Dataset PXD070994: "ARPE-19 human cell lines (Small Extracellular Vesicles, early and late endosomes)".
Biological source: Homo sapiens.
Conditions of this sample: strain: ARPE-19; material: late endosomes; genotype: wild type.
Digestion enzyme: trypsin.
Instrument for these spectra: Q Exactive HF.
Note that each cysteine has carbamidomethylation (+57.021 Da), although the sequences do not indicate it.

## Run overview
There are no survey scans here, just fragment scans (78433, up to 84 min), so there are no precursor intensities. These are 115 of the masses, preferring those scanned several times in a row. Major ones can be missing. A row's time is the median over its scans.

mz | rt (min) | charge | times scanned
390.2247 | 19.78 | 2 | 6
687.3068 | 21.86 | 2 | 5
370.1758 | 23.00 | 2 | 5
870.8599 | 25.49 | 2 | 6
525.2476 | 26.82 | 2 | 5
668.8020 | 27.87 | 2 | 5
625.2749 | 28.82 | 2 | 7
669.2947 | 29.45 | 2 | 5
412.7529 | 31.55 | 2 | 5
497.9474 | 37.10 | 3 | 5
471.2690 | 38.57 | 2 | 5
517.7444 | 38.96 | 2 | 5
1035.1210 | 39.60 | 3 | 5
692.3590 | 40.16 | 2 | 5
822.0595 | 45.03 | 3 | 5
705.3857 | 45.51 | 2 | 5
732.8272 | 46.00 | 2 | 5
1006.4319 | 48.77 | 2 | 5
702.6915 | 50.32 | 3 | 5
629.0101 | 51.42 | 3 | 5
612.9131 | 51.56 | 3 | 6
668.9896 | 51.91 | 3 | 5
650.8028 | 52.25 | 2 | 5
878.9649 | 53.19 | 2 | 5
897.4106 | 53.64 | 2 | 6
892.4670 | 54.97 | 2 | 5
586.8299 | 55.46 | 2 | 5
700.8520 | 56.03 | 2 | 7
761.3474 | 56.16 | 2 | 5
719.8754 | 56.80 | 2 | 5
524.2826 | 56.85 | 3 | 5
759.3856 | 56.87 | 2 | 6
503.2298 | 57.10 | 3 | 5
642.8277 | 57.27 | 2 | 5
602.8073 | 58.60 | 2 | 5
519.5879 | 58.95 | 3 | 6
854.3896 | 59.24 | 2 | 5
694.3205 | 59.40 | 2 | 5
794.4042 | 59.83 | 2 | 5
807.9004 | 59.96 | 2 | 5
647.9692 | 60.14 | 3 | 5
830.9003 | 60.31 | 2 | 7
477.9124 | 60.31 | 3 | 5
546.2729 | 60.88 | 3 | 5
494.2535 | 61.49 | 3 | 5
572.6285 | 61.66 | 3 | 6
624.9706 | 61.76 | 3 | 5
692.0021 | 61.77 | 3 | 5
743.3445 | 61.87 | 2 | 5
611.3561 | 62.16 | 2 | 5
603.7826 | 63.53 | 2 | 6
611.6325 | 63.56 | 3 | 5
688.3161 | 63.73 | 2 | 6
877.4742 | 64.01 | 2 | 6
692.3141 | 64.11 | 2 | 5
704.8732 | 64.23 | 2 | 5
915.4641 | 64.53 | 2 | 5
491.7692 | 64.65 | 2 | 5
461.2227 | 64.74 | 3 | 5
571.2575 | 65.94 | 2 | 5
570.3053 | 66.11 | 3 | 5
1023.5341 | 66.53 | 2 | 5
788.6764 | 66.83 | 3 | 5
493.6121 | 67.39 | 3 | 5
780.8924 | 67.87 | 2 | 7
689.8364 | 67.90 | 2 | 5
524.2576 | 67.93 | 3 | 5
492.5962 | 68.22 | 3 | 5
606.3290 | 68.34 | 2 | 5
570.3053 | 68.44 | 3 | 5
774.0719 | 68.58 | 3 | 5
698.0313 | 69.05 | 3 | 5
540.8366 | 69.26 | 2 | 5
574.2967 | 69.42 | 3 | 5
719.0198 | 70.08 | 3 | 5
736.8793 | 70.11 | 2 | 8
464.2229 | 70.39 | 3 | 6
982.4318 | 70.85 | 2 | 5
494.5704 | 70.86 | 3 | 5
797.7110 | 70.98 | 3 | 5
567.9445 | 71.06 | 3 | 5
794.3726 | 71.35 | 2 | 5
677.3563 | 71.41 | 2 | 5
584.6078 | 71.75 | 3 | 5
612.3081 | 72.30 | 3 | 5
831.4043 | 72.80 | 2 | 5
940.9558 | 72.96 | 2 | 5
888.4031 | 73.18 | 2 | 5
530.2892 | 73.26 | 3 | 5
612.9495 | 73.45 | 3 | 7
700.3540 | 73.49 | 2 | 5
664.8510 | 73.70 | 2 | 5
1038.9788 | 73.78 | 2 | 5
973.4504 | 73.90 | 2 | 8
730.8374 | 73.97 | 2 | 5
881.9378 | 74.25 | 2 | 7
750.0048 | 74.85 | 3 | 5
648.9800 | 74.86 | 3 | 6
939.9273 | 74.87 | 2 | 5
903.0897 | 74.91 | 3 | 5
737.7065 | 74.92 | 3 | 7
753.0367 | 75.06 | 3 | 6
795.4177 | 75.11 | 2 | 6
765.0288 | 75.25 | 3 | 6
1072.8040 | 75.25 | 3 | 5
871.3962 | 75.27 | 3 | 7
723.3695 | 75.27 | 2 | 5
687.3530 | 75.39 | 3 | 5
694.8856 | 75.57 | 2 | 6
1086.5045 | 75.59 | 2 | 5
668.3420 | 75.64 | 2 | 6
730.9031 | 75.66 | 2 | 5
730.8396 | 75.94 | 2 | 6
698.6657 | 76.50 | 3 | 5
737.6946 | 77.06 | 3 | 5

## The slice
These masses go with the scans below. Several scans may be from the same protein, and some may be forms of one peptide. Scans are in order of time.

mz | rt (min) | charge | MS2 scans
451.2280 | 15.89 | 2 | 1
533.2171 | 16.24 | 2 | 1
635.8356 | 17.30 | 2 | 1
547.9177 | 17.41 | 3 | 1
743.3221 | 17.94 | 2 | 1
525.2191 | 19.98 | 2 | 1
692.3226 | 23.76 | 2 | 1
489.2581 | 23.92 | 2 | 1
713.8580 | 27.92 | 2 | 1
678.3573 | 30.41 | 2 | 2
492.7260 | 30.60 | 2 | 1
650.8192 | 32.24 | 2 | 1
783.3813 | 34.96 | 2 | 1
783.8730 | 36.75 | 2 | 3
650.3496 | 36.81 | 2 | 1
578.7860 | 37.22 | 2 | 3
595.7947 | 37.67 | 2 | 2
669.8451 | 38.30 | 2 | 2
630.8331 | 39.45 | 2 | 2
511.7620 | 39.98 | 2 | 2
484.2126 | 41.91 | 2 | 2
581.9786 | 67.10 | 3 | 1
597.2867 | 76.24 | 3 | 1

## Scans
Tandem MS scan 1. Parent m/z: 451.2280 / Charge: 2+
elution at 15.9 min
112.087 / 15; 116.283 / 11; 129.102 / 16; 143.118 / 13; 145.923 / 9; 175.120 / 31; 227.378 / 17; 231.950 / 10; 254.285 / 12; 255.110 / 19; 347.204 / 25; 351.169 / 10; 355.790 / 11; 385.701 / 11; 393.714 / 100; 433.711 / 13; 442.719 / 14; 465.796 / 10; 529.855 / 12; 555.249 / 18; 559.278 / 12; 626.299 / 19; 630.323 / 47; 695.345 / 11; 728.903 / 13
Identified fragments:
| m/z | ion |
|---|---|
| 393.714 | y7 2+ |
| 630.323 | y6 |
| 175.120 | y1 |
| 347.204 | y3 |
| 626.299 | b6 |
| 255.110 | b2-NH3 |
| 555.249 | b5 |
| 112.087 | immonium R-NH3 |
| 442.719 | parent-NH3 2+ |
Proposed peptides:
1. DRGPEATR (confidence 0.98)

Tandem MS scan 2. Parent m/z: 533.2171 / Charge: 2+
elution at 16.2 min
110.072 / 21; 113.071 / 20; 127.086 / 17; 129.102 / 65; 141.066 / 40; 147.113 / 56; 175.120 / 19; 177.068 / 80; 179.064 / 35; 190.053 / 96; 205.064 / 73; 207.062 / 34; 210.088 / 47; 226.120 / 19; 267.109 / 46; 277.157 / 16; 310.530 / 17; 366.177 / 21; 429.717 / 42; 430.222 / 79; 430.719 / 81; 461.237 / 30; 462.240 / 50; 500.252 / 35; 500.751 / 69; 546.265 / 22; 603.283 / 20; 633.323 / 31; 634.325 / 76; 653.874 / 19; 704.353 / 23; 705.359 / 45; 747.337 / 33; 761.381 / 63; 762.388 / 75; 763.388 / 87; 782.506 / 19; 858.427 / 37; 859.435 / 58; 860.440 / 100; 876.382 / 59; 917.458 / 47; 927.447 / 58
Identified fragments:
| m/z | ion |
|---|---|
| 190.053 | b1 |
| 876.382 | y10 |
| 747.337 | y9 |
| 546.265 | y6 |
| 603.283 | y7 |
| 175.120 | y1 |
Proposed peptides:
1. (ac)-M(ox)EGSGGGAGER (confidence 0.90)
Probable co-eluting peptide: M(ox)GPGATAGGAEK/2 at m/z 531.75, with y1 147.113, b2 205.064, y5 461.237, y7 633.323, y8 704.353, y9 761.381, y10 858.427

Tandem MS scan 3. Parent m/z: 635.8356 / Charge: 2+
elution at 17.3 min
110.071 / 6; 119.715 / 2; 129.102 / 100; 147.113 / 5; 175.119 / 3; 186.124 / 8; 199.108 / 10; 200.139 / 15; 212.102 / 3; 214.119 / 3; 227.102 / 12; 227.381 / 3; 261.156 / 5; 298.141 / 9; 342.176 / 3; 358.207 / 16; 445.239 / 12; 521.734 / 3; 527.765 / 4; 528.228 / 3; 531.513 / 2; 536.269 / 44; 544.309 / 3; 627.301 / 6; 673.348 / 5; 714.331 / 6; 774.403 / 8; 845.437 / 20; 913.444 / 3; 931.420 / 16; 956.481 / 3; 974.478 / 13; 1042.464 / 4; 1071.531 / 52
Identified fragments:
| m/z | ion |
|---|---|
| 129.102 | y1-H2O |
| 1071.531 | y10 |
| 536.269 | y10 2+ |
| 845.437 | y8 |
| 358.207 | y3 |
| 200.139 | b2 |
| 974.478 | y9 |
| 445.239 | y4 |
| 227.102 | int(PE) |
| 199.108 | int(PE-CO) |
| 298.141 | int(PEA) |
| 774.403 | y7 |
| 627.301 | int(PEATEV) |
| 261.156 | y2 |
| 147.113 | y1 |
| 673.348 | y6 |
| 544.309 | y5 |
| 528.228 | int(PEATE) |
| 212.102 | int(PN) |
Proposed peptides:
1. AKPEATEVSPNK (confidence 0.99)

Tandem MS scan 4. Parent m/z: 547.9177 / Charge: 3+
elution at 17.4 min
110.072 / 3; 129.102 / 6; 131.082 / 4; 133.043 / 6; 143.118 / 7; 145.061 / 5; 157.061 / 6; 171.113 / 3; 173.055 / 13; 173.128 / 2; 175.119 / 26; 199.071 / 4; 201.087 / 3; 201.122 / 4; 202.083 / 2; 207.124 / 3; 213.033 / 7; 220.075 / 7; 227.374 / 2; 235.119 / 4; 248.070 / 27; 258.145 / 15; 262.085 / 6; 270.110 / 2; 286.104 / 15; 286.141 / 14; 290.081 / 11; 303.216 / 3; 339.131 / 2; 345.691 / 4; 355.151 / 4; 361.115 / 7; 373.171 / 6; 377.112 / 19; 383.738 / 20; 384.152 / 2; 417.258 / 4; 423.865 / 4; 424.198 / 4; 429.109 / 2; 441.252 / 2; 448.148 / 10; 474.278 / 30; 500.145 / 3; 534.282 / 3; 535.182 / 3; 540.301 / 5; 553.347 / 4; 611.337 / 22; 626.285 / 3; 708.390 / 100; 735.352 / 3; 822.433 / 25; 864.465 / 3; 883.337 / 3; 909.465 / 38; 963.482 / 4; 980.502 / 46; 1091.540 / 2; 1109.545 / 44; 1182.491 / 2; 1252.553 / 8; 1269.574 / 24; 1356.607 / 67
Identified fragments:
| m/z | ion |
|---|---|
| 708.390 | y6 |
| 1356.607 | y12 |
| 980.502 | y9 |
| 1109.545 | y10 |
| 909.465 | y8 |
| 474.278 | y4 |
| 248.070 | int(SC) |
| 175.119 | y1 |
| 822.433 | y7 |
| 1269.574 | y11 |
| 611.337 | y5 |
| 377.112 | int(SCE) |
| 258.145 | a3 |
| 286.141 | b3 |
| 173.055 | b2 |
| 290.081 | int(CE) |
| 448.148 | int(SCEA) |
| 1252.553 | y11-NH3 |
| 220.075 | int(SC-CO) |
| 361.115 | int(CEA) |
| 143.118 | int(GI-CO) |
| 373.171 | b4 |
| 133.043 | immonium C(cam) |
| 262.085 | int(CE-CO) |
| 145.061 | a2 |
| 201.122 | int(IS) |
| 235.119 | int(PH) |
| 963.482 | y9-NH3 |
| 417.258 | y3 |
| 207.124 | int(PH-CO) |
| 110.072 | immonium H |
| 534.282 | int(PHGNK) |
| 303.216 | y2 |
| 201.087 | int(EA) |
| 735.352 | y13 2+ |
| 626.285 | y11-H2O 2+ |
| 171.113 | int(GI) |
| 173.128 | int(IS-CO) |
| 1091.540 | y10-H2O |
| 202.083 | int(SN) |
Proposed peptides:
1. DGISCEASNPHGNKR (confidence 0.99)

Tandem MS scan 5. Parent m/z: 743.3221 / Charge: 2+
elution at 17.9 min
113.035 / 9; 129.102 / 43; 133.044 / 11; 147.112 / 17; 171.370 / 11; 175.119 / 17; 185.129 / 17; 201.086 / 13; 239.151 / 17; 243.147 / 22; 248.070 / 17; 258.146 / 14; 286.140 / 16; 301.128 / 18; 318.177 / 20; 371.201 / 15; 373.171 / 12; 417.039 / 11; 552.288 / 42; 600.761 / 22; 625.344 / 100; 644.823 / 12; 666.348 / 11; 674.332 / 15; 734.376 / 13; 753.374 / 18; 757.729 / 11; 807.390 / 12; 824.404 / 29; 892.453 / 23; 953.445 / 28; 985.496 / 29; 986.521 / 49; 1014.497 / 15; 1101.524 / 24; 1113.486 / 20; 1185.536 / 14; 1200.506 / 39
Against scan 4, this peptide measures about 156.10 Da lighter. The peaks in common include scan 4's b3 and b4. Shifted by that mass: that scan's y2 to 147.112 (y1 here), y4 to 318.177 (y3 here), y6 to 552.288 (y5 here), y8 to 753.374 (y7 here), y9 to 824.404 (y8 here).
Identified fragments:
| m/z | ion |
|---|---|
| 129.102 | y1-H2O |
| 552.288 | y5 |
| 1200.506 | y11 |
| 824.404 | y8 |
| 953.445 | y9 |
| 600.761 | y11 2+ |
| 243.147 | y2-H2O |
| 1113.486 | y10 |
| 318.177 | y3 |
| 753.374 | y7 |
| 147.112 | y1 |
| 286.140 | b3 |
| 258.146 | a3 |
| 807.390 | y8-NH3 |
| 373.171 | b4 |
| 133.044 | immonium C(cam) |
Proposed peptides:
1. DGISCEASNPHGNK (confidence 0.99)

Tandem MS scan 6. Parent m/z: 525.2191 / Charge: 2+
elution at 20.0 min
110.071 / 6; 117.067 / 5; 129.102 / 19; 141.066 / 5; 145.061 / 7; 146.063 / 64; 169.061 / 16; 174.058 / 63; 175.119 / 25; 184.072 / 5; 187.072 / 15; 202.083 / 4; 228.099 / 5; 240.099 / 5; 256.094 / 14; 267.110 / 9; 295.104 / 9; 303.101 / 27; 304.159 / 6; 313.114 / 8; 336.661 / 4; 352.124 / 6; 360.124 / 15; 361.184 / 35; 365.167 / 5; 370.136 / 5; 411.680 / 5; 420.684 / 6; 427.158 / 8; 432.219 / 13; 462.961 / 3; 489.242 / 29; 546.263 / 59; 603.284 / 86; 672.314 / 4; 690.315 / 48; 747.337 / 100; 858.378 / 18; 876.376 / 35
Against scan 2, this peptide measures about 16.00 Da lighter. The peaks in common include that scan's y1, y6, y7, y9 and y10. Moved by the same mass: scan 2's b1 to 174.058.
Identified fragments:
| m/z | ion |
|---|---|
| 747.337 | y9 |
| 603.284 | y7 |
| 146.063 | a1 |
| 174.058 | b1 |
| 546.263 | y6 |
| 690.315 | y8 |
| 876.376 | y10 |
| 361.184 | y3 |
| 489.242 | y5 |
| 303.101 | b2 |
| 175.119 | y1 |
| 858.378 | y10-H2O |
| 169.061 | int(EG-H2O) |
| 360.124 | b3 |
| 187.072 | int(EG) |
| 432.219 | y4 |
| 145.061 | int(GS) |
| 304.159 | y2 |
| 365.167 | y9-H2O 2+ |
| 184.072 | int(GSG-H2O) |
| 117.067 | int(GS-CO) |
| 672.314 | y8-H2O |
| 202.083 | int(GSG) |
| 336.661 | y8-H2O 2+ |
Proposed peptides:
1. (ac)-MEGSGGGAGER (confidence 0.99)

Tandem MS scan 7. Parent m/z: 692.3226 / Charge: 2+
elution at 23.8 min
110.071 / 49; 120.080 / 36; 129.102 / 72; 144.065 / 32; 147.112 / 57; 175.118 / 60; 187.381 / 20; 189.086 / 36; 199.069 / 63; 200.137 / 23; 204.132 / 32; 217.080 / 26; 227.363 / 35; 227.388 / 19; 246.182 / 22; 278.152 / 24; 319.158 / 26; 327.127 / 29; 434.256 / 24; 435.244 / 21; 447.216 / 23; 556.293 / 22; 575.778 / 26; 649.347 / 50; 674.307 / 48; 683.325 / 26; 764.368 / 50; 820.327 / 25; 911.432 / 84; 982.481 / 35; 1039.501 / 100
Identified fragments:
| m/z | ion |
|---|---|
| 1039.501 | y10 |
| 911.432 | y8 |
| 129.102 | y1-H2O |
| 199.069 | b2-H2O |
| 147.112 | y1 |
| 649.347 | y6 |
| 764.368 | y7 |
| 120.080 | immonium F |
| 189.086 | a2 |
| 982.481 | y9 |
| 327.127 | b3-H2O |
| 217.080 | b2 |
| 575.778 | y11-NH3 2+ |
| 683.325 | parent-H2O 2+ |
| 434.256 | y4 |
| 447.216 | y8-H2O 2+ |
| 246.182 | y2 |
Proposed peptides:
1. DTQGAFDSQSTVK (confidence 0.99)

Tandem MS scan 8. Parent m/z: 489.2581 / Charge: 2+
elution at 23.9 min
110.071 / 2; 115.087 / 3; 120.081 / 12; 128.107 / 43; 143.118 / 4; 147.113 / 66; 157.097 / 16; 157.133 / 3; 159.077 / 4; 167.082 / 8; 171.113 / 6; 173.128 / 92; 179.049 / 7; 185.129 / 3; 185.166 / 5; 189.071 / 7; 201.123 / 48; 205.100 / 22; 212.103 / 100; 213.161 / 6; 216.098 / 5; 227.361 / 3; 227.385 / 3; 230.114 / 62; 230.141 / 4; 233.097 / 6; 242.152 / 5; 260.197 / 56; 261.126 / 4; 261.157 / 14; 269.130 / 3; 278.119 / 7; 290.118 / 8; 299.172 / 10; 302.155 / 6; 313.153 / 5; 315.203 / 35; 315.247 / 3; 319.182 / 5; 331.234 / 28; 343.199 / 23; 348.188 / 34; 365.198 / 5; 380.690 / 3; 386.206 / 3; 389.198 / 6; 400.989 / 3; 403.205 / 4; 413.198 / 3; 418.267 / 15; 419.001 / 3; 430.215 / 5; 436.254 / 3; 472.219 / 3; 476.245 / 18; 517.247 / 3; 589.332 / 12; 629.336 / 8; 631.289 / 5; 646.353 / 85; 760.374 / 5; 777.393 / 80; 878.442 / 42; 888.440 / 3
Identified fragments:
| m/z | ion |
|---|---|
| 173.128 | a2 |
| 646.353 | y6 |
| 777.393 | y7 |
| 147.113 | y1 |
| 230.114 | y4-NH3 2+ |
| 201.123 | b2 |
| 878.442 | y8 |
| 348.188 | y3 |
| 205.100 | int(TM-CO) |
| 476.245 | y4 |
| 261.157 | y2 |
| 589.332 | y5 |
| 299.172 | int(GLQ) |
| 290.118 | int(TMG) |
| 189.071 | int(MG) |
| 389.198 | y7 2+ |
| 302.155 | int(MGL) |
| 171.113 | int(GL) |
| 233.097 | int(TM) |
| 430.215 | int(MGLQ) |
| 242.152 | int(LQ) |
| 216.098 | int(QS) |
| 143.118 | int(GL-CO) |
| 386.206 | int(GLQS) |
| 380.690 | y7-NH3 2+ |
Proposed peptides:
1. VTMGLQSNK (confidence 0.99)

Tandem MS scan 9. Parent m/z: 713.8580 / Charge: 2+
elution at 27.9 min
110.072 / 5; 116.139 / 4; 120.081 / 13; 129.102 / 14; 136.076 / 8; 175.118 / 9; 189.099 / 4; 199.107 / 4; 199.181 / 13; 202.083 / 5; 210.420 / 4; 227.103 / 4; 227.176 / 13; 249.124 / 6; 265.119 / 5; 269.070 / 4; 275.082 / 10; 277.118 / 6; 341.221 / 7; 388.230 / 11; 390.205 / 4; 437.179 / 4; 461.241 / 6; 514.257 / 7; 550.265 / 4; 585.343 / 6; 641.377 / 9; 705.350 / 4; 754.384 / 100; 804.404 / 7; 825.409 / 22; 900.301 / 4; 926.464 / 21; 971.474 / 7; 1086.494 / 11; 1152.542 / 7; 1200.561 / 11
Identified fragments:
| m/z | ion |
|---|---|
| 754.384 | y8 |
| 825.409 | y9 |
| 926.464 | y10 |
| 199.181 | a2 |
| 227.176 | b2 |
| 388.230 | y4 |
| 1200.561 | y12 |
| 1086.494 | y11 |
| 275.082 | int(NC) |
| 175.118 | y1 |
| 341.221 | b3 |
| 705.350 | parent-NH3 2+ |
Proposed peptides:
1. LLNCTAPGPDAAAR (confidence 0.99)

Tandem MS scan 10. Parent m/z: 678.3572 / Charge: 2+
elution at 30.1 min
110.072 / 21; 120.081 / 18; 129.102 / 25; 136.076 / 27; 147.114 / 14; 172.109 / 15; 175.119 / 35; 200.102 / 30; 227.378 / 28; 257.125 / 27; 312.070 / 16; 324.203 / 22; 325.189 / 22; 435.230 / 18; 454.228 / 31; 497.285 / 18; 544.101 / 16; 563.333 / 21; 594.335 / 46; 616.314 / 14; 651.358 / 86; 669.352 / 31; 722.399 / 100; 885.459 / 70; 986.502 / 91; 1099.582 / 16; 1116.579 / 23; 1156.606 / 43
Identified fragments:
| m/z | ion |
|---|---|
| 722.399 | y8 |
| 986.502 | y10 |
| 651.358 | y7 |
| 885.459 | y9 |
| 594.335 | y6 |
| 1156.606 | y12 |
| 175.119 | y1 |
| 454.228 | b5-NH3 |
| 669.352 | parent-H2O 2+ |
| 200.102 | b2 |
| 136.076 | immonium Y |
| 257.125 | b3 |
| 497.285 | y5 |
| 1099.582 | y11 |
| 172.109 | a2 |
| 616.314 | b6-H2O |
Proposed peptides:
1. QAGLTYAGPPPAGR (confidence 0.99)

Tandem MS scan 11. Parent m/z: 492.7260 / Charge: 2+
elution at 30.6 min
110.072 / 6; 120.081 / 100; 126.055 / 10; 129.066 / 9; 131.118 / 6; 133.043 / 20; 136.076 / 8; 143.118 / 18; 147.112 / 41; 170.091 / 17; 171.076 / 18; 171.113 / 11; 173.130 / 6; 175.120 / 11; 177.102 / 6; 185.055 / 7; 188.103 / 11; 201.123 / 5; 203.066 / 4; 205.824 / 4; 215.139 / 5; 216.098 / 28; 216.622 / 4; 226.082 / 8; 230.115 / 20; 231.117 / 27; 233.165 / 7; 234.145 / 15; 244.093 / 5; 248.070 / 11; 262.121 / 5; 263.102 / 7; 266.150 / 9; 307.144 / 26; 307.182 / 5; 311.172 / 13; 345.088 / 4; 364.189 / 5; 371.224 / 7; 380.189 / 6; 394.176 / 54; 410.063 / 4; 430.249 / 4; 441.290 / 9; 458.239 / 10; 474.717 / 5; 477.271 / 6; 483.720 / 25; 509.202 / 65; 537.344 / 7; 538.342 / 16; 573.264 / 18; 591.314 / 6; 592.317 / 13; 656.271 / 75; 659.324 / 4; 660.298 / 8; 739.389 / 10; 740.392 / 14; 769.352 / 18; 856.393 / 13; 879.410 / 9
Identified fragments:
| m/z | ion |
|---|---|
| 120.081 | immonium F |
| 656.271 | y5 |
| 509.202 | y4 |
| 394.176 | y3 |
| 147.112 | y1 |
| 216.098 | b2 |
| 307.144 | y2 |
| 483.720 | parent-H2O 2+ |
| 133.043 | immonium C(cam) |
| 573.264 | b5-H2O |
| 769.352 | y6 |
| 311.172 | b3-H2O |
| 856.393 | y7 |
| 188.103 | a2 |
| 248.070 | int(SC) |
| 458.239 | b4-H2O |
| 660.298 | b6-H2O |
| 185.055 | int(DS-H2O) |
| 263.102 | int(FD) |
| 173.130 | int(SL-CO) |
| 201.123 | int(SL) |
| 203.066 | int(DS) |
Proposed peptides:
1. QSLFDSCK (confidence 0.99)

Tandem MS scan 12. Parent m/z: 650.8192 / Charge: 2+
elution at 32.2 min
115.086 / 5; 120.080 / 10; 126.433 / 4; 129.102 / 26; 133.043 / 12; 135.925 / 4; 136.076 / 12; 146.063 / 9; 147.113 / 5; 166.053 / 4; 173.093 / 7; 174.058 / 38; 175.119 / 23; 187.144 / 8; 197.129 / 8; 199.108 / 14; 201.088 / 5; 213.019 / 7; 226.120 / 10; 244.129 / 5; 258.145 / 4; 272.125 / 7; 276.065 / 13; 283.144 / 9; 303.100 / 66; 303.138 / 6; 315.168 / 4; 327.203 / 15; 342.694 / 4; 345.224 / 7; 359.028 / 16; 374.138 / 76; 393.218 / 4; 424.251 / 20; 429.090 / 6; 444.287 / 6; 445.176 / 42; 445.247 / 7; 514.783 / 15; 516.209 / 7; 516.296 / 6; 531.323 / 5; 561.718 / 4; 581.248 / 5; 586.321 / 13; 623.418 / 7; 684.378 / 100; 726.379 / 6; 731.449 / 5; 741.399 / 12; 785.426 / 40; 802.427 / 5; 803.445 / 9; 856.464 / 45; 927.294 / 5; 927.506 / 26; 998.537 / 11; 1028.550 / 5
Identified fragments:
| m/z | ion |
|---|---|
| 684.378 | y8 |
| 374.138 | b3 |
| 303.100 | b2 |
| 856.464 | y10 |
| 445.176 | b4 |
| 785.426 | y9 |
| 174.058 | b1 |
| 927.506 | y11 |
| 175.119 | y1 |
| 199.108 | int(TP) |
| 998.537 | y12 |
| 226.120 | int(AAT-H2O) |
| 146.063 | a1 |
| 272.125 | int(EAA) |
| 516.209 | b5 |
| 173.093 | int(AT) |
| 445.247 | y5 |
| 516.296 | y6 |
| 201.088 | int(EA) |
| 244.129 | int(AAT) |
| 315.168 | int(AAAT) |
| 393.218 | y9 2+ |
| 342.694 | y8 2+ |
Proposed peptides:
1. (ac)-MEAAATPAAAGAAR (confidence 0.99)

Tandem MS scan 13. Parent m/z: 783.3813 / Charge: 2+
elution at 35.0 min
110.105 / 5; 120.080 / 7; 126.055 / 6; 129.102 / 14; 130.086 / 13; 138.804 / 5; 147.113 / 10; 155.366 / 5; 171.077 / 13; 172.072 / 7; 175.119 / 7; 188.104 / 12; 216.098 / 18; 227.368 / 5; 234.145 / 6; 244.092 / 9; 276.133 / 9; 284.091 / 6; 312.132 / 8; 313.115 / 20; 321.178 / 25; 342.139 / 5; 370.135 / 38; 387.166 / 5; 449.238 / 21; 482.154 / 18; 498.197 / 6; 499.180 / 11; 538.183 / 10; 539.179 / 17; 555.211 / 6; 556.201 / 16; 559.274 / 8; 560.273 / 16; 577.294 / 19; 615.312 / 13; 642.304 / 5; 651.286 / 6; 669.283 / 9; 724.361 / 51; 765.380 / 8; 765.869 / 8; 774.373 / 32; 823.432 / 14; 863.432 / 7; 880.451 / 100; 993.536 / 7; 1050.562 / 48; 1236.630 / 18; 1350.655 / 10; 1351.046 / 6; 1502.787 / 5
Identified fragments:
| m/z | ion |
|---|---|
| 880.451 | y8 |
| 724.361 | y6 |
| 1050.562 | y10 |
| 370.135 | b4-NH3 |
| 774.373 | parent-H2O 2+ |
| 321.178 | y3 |
| 449.238 | y4 |
| 313.115 | b3-NH3 |
| 577.294 | y5 |
| 1236.630 | y12 |
| 216.098 | b2 |
| 556.201 | b6-NH3 |
| 560.273 | y5-NH3 |
| 129.102 | y1-H2O |
| 823.432 | y7 |
| 130.086 | y1-NH3 |
| 188.104 | a2 |
| 499.180 | b5-NH3 |
| 1350.655 | y13 |
| 147.113 | y1 |
| 244.092 | int(GEG) |
| 669.283 | b7-NH3 |
| 276.133 | int(FQ) |
| 312.132 | b3-H2O |
| 993.536 | y9 |
| 172.072 | int(NG) |
| 120.080 | immonium F |
| 863.432 | y8-NH3 |
| 234.145 | y2 |
| 498.197 | b5-H2O |
| 555.211 | b6-H2O |
| 387.166 | b4 |
Proposed peptides:
1. QSNGEGIGVFQQSSK (confidence 0.99)

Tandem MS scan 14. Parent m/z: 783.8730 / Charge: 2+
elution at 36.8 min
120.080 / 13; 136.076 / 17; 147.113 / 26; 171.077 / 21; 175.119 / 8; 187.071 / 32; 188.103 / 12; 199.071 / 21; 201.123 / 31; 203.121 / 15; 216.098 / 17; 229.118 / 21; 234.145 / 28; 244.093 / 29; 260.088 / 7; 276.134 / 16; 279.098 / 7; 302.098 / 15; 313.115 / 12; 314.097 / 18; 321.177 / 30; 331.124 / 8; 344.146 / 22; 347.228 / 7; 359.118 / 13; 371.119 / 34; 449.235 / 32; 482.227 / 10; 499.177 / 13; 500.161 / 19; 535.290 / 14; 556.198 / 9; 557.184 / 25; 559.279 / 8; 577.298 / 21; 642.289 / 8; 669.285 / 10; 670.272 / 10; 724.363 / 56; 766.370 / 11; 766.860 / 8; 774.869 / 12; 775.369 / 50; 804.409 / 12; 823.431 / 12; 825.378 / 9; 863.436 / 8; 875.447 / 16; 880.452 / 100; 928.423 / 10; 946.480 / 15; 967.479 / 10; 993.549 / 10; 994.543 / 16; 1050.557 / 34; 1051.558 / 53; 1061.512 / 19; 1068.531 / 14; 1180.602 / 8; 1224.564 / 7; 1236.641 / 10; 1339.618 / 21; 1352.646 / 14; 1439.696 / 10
Against scan 13, this peptide measures about 0.98 Da heavier. The peaks in common include scan 13's y2, y3, y4, y5, y6, y7, y8 and y10.
Identified fragments:
| m/z | ion |
|---|---|
| 880.452 | y8 |
| 724.363 | y6 |
| 371.119 | b4-NH3 |
| 1050.557 | y10 |
| 449.235 | y4 |
| 187.071 | int(GE) |
| 321.177 | y3 |
| 244.093 | int(GEG) |
| 234.145 | y2 |
| 147.113 | y1 |
| 557.184 | b6-NH3 |
| 199.071 | b2-NH3 |
| 577.298 | y5 |
| 500.161 | b5-NH3 |
| 314.097 | b3-NH3 |
| 216.098 | b2 |
| 276.134 | int(FQ) |
| 302.098 | int(N(deam)GE) |
| 120.080 | immonium F |
| 499.177 | b5-H2O |
| 359.118 | int(N(deam)GEG) |
| 188.103 | a2 |
| 823.431 | y7 |
| 313.115 | b3-H2O |
| 774.869 | parent-H2O 2+ |
| 670.272 | b7-NH3 |
| 669.285 | b7-H2O |
| 825.378 | b9-H2O |
| 556.198 | b6-H2O |
| 331.124 | b3 |
| 559.279 | y5-H2O |
| 260.088 | int(SN(deam)G) |
Proposed peptides:
1. QSN(deam)GEGIGVFQQSSK (confidence 0.99)

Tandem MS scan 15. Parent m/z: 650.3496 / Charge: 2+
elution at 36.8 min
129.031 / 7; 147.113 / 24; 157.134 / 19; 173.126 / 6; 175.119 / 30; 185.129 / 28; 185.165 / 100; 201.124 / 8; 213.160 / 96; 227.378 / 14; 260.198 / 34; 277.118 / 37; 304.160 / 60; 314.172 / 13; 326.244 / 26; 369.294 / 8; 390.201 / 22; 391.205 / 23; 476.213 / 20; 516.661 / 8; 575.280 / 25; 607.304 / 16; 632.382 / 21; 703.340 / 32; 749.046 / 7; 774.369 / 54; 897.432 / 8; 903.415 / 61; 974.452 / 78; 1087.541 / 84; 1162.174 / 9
Identified fragments:
| m/z | ion |
|---|---|
| 185.165 | a2 |
| 213.160 | b2 |
| 1087.541 | y10 |
| 974.452 | y9 |
| 903.415 | y8 |
| 304.160 | y2 |
| 774.369 | y7 |
| 703.340 | y6 |
| 175.119 | y1 |
| 185.129 | int(LA) |
| 326.244 | b3 |
| 575.280 | y5 |
| 476.213 | y4 |
| 157.134 | int(LA-CO) |
| 314.172 | int(LAE) |
Proposed peptides:
1. LVLAEAQVGDER (confidence 0.99)

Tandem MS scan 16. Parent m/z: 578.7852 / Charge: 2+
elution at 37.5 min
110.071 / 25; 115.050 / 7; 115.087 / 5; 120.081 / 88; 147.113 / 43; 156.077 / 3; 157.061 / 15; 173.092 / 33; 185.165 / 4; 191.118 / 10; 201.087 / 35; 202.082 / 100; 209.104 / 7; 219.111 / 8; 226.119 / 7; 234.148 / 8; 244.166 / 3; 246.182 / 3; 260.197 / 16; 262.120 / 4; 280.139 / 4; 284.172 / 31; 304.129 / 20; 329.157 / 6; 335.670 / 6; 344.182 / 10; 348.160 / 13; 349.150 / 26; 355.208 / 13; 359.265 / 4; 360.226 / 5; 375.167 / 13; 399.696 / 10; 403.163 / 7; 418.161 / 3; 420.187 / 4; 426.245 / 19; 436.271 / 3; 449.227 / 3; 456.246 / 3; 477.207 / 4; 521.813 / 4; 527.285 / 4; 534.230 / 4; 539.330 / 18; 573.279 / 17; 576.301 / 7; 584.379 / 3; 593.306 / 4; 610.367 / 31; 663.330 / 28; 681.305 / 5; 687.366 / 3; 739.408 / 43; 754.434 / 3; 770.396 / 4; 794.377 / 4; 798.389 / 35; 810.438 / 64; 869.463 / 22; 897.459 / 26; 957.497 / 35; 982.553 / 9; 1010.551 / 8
Identified fragments:
| m/z | ion |
|---|---|
| 120.081 | immonium F |
| 147.113 | y1 |
| 663.330 | y6-NH3 |
| 110.071 | immonium H |
| 348.160 | b3 |
| 234.148 | y2 |
| 681.305 | b6 |
| 534.230 | b5 |
| 794.377 | b7 |
| 477.207 | b4 |
Proposed peptides:
1. (pyro)-QVHEGFLESK (confidence 0.99)

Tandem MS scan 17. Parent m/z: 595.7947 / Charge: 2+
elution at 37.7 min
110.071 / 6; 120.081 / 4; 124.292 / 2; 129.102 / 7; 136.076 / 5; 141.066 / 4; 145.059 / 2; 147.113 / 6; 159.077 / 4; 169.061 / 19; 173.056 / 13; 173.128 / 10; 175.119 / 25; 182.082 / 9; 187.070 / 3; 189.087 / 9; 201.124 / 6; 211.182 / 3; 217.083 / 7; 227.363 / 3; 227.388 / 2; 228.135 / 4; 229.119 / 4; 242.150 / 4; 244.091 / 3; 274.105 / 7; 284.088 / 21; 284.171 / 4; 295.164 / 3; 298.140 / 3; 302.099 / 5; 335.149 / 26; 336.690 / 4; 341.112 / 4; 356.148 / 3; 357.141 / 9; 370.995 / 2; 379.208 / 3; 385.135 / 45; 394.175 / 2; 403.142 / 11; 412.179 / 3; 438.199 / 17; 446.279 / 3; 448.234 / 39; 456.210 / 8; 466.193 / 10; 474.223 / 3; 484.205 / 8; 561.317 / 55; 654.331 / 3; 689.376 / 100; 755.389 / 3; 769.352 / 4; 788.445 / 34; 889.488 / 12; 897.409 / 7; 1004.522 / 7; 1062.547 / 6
Identified fragments:
| m/z | ion |
|---|---|
| 689.376 | y5 |
| 561.317 | y4 |
| 385.135 | b4-H2O |
| 448.234 | y3 |
| 788.445 | y6 |
| 335.149 | y2 |
| 175.119 | y1 |
| 284.088 | b3-H2O |
| 169.061 | b2-H2O |
| 173.056 | int(GD) |
| 889.488 | y7 |
| 403.142 | b4 |
| 173.128 | int(TV-CO) |
| 189.087 | int(DT-CO) |
| 484.205 | b5-H2O |
| 217.083 | int(DT) |
| 1004.522 | y8 |
| 274.105 | a3 |
| 201.124 | int(TV) |
| 302.099 | b3 |
| 242.150 | int(QL) |
| 228.135 | int(VQ) |
| 159.077 | a2 |
| 187.070 | b2 |
| 145.059 | int(GD-CO) |
Proposed peptides:
1. EGDTVQLLCR (confidence 0.99)

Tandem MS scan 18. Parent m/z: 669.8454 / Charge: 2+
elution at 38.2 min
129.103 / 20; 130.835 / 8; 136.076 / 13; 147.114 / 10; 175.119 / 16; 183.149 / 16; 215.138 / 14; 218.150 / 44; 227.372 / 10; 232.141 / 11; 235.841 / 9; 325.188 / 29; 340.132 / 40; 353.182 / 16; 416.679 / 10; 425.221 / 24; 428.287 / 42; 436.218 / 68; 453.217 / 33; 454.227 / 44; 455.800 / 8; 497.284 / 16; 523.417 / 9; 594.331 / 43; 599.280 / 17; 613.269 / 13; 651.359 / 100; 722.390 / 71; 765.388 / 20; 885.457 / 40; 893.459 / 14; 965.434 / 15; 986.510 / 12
Compared with scan 10, the neutral mass is about 17.02 Da lighter. Shared peaks include scan 10's y1, y5, y6, y7, y8, y9 and y10.
Identified fragments:
| m/z | ion |
|---|---|
| 651.359 | y7 |
| 722.390 | y8 |
| 436.218 | b5-H2O |
| 454.227 | b5 |
| 594.331 | y6 |
| 885.457 | y9 |
| 325.188 | a4 |
| 599.280 | b6-H2O |
| 353.182 | b4 |
| 497.284 | y5 |
| 175.119 | y1 |
| 215.138 | int(LT) |
| 136.076 | immonium Y |
| 986.510 | y10 |
| 232.141 | y2 |
Proposed peptides:
1. (pyro)-QAGLTYAGPPPAGR (confidence 0.99)

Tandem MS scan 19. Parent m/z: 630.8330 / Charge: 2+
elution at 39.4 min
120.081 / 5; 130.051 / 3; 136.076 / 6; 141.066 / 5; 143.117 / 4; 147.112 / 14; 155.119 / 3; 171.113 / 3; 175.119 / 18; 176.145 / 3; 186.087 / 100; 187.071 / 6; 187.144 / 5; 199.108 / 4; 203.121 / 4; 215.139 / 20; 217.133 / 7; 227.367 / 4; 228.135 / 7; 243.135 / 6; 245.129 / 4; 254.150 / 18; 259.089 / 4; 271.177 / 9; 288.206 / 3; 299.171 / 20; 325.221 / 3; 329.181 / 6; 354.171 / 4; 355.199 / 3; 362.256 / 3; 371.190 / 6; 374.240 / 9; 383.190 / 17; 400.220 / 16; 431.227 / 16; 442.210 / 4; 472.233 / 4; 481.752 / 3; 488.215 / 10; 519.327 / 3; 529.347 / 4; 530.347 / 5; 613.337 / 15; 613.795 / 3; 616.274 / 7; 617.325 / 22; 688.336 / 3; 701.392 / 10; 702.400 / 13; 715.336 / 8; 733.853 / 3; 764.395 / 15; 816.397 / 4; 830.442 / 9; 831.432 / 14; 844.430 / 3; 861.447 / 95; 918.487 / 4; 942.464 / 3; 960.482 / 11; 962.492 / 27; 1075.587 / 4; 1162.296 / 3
Identified fragments:
| m/z | ion |
|---|---|
| 186.087 | b2 |
| 861.447 | y8 |
| 962.492 | y9 |
| 617.325 | y6 |
| 299.171 | b3 |
| 215.139 | int(IT) |
| 383.190 | b4-NH3 |
| 400.220 | b4 |
| 431.227 | y8 2+ |
| 764.395 | y7 |
| 147.112 | y1 |
| 488.215 | int(PFGAD) |
| 374.240 | y3 |
| 271.177 | a3 |
| 616.274 | int(PFGADQ) |
| 228.135 | int(NI) |
| 217.133 | int(PF-CO) |
| 187.071 | int(AD) |
| 329.181 | int(NIT) |
| 120.081 | immonium F |
| 187.144 | int(IT-CO) |
| 1075.587 | y10 |
| 199.108 | int(TP) |
| 245.129 | int(PF) |
| 171.113 | int(TP-CO) |
| 481.752 | y9 2+ |
Proposed peptides:
1. ANITPFGADQVK (confidence 0.99)

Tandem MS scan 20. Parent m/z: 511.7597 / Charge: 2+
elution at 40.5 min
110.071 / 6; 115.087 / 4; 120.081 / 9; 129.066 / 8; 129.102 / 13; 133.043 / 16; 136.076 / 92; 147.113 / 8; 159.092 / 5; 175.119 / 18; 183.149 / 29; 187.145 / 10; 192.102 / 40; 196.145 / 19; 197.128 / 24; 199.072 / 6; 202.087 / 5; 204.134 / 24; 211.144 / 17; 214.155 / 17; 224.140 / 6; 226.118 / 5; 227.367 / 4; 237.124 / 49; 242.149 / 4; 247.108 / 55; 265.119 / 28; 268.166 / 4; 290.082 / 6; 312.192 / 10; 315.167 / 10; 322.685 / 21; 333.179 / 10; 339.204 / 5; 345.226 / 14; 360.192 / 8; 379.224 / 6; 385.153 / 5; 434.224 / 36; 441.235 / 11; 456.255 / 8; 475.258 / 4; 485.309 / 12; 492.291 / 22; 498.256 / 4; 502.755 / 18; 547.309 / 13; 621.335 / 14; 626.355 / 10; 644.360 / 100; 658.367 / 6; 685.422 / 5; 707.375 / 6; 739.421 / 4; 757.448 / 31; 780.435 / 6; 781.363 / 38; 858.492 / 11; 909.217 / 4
Identified fragments:
| m/z | ion |
|---|---|
| 781.363 | y6 |
| 492.291 | y4 |
| 502.755 | parent-H2O 2+ |
| 175.119 | y1 |
| 214.155 | a2 |
| 133.043 | immonium C(cam) |
| 621.335 | y5 |
| 345.226 | y3 |
| 120.081 | immonium F |
| 224.140 | b2-H2O |
| 385.153 | b3-NH3 |
| 242.149 | b2 |
Proposed peptides:
1. QICEFGIR (confidence 0.99)
Probable co-eluting peptide: YTLPLTEGK/2 at m/z 511.28, with y1 147.113, y2 204.134, b2 265.119, y3 333.179, y4 434.224, b4 475.258, y5 547.309, y6 644.360, y7 757.448, y8 858.492

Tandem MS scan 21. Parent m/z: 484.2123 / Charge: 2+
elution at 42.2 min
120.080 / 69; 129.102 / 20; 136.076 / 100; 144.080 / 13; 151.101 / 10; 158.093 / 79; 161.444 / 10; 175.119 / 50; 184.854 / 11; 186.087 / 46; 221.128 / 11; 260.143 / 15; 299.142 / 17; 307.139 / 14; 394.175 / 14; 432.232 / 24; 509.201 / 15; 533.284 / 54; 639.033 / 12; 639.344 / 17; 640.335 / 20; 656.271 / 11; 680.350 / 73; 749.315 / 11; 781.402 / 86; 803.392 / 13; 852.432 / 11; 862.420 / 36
Against scan 11, the neutral mass is about 17.03 Da lighter. The peaks in common include that scan's y2, y3, y4 and y5.
Identified fragments:
| m/z | ion |
|---|---|
| 120.080 | immonium F |
| 129.102 | y1-H2O |
| 509.201 | y4 |
| 307.139 | y2 |
| 394.175 | y3 |
| 656.271 | y5 |
Proposed peptides:
1. (pyro)-QSLFDSCK (confidence 0.90)

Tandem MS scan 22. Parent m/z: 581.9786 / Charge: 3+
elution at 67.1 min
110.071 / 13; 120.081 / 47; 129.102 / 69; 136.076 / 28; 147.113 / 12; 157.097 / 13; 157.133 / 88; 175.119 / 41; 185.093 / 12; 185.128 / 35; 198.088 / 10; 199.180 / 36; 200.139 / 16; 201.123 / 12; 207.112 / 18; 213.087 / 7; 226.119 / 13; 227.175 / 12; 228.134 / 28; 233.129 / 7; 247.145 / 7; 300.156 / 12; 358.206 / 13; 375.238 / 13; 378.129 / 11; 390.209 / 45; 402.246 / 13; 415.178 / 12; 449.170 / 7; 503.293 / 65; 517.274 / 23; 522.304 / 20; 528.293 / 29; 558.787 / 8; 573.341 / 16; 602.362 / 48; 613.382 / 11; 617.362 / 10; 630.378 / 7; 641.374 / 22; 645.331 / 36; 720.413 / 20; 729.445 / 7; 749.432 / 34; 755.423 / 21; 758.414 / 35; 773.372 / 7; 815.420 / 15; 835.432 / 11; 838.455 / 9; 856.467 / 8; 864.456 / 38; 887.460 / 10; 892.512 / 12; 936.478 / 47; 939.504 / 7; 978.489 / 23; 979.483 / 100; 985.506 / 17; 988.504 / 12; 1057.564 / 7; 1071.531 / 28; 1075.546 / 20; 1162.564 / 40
Identified fragments:
| m/z | ion |
|---|---|
| 175.119 | y1 |
| 645.331 | y5 |
| 758.414 | y6 |
| 528.293 | b5 |
| 517.274 | y4 |
| 641.374 | b6 |
| 755.423 | b7 |
| 985.506 | b9 |
| 402.246 | y3 |
| 988.504 | y8 |
| 613.382 | a6 |
| 887.460 | y7 |
| 838.455 | b8-H2O |
| 856.467 | b8 |
Proposed peptides:
1. RNLGSINTELQDVQR with an M+1 precursor (confidence 0.90)
Probable co-eluting peptide: ALDDFVLGSAR/2 at m/z 582.31, with b2 185.128, b3 300.156, y4 390.209, y5 503.293, y6 602.362, y7 749.432, y8 864.456, y9 979.483

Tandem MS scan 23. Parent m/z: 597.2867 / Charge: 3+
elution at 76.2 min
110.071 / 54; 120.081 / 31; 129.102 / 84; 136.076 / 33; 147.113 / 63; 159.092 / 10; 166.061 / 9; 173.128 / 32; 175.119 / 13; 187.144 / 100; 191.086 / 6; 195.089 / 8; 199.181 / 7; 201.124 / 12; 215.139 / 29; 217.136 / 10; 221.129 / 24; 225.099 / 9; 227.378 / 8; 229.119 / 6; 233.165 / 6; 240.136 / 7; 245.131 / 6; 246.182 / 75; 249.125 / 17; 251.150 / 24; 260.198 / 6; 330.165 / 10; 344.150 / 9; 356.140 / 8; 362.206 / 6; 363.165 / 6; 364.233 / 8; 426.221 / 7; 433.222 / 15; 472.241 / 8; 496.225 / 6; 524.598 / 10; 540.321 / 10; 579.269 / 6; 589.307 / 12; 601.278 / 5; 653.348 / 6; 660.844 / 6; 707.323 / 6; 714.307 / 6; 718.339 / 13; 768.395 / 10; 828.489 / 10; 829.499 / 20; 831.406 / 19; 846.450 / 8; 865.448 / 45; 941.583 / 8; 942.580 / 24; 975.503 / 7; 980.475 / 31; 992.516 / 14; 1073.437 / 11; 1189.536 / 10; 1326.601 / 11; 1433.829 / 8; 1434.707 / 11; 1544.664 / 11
Identified fragments:
| m/z | ion |
|---|---|
| 129.102 | y1-H2O |
| 246.182 | y2 |
| 147.113 | y1 |
| 110.071 | immonium H |
| 120.081 | immonium F |
| 1434.707 | y13 |
| 1544.664 | b14 |
| 1073.437 | b10 |
| 524.598 | y14 3+ |
| 472.241 | y4-H2O |
| 356.140 | b3 |
| 846.450 | y7 |
| 975.503 | y8 |
| 191.086 | a2 |
| 714.307 | b7 |
| 660.844 | y11 2+ |
| 601.278 | b11 2+ |
Proposed peptides:
1. MSHGGPFTEEKVEDVK (confidence 0.99)

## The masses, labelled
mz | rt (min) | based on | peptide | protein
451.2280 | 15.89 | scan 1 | DRGPEATR | SLC15A4
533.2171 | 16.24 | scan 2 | (ac)-M(ox)EGSGGGAGER | SLC15A4
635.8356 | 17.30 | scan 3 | AKPEATEVSPNK | BCAM
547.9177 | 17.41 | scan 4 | DGISCEASNPHGNKR | BCAM
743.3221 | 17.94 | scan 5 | DGISCEASNPHGNK | BCAM
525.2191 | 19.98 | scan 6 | (ac)-MEGSGGGAGER | SLC15A4
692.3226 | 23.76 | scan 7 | DTQGAFDSQSTVK | ATL3
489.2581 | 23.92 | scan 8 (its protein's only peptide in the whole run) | VTMGLQSNK | SLAMF7 (rests on one peptide)
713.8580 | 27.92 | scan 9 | LLNCTAPGPDAAAR | SLC15A4
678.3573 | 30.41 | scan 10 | QAGLTYAGPPPAGR | CYSRT1
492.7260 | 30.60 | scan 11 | QSLFDSCK | SLC15A4
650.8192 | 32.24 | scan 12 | (ac)-MEAAATPAAAGAAR | SLC36A4
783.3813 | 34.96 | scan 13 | QSNGEGIGVFQQSSK | SLC15A4
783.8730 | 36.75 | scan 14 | QSN(deam)GEGIGVFQQSSK | SLC15A4
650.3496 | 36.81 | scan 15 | LVLAEAQVGDER | BCAM
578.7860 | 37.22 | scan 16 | (pyro)-QVHEGFLESK | SLC36A4
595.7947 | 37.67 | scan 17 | EGDTVQLLCR | BCAM
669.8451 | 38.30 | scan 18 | (pyro)-QAGLTYAGPPPAGR | CYSRT1
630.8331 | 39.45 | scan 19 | ANITPFGADQVK | SLC15A4
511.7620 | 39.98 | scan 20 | QICEFGIR | SLC36A4
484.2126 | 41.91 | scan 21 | (pyro)-QSLFDSCK | SLC15A4
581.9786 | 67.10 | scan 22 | RNLGSINTELQDVQR with an M+1 precursor | SEC22B
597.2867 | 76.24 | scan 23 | MSHGGPFTEEKVEDVK | SLC15A4

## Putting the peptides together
- Scans 1, 2, 6, 9, 11, 13, 14, 19, 21 and 23: 7 peptides of Solute carrier family 15 member 4 (SLC15A4, Q8N697). These scans cover residues 1-11, 138-151, 173-192 and 278-316 of its 577 residues.
- Scans 3, 4, 5, 15 and 17: 5 peptides of Basal cell adhesion molecule (BCAM, P50895). These scans cover residues 110-121, 145-156, 283-292 and 518-532 of its 628 residues.
- Scans 12, 16 and 20: 3 peptides of Neutral amino acid uniporter 4 (SLC36A4, Q6YBV0). These scans cover residues 1-14, 180-189 and 388-395 of its 504 residues.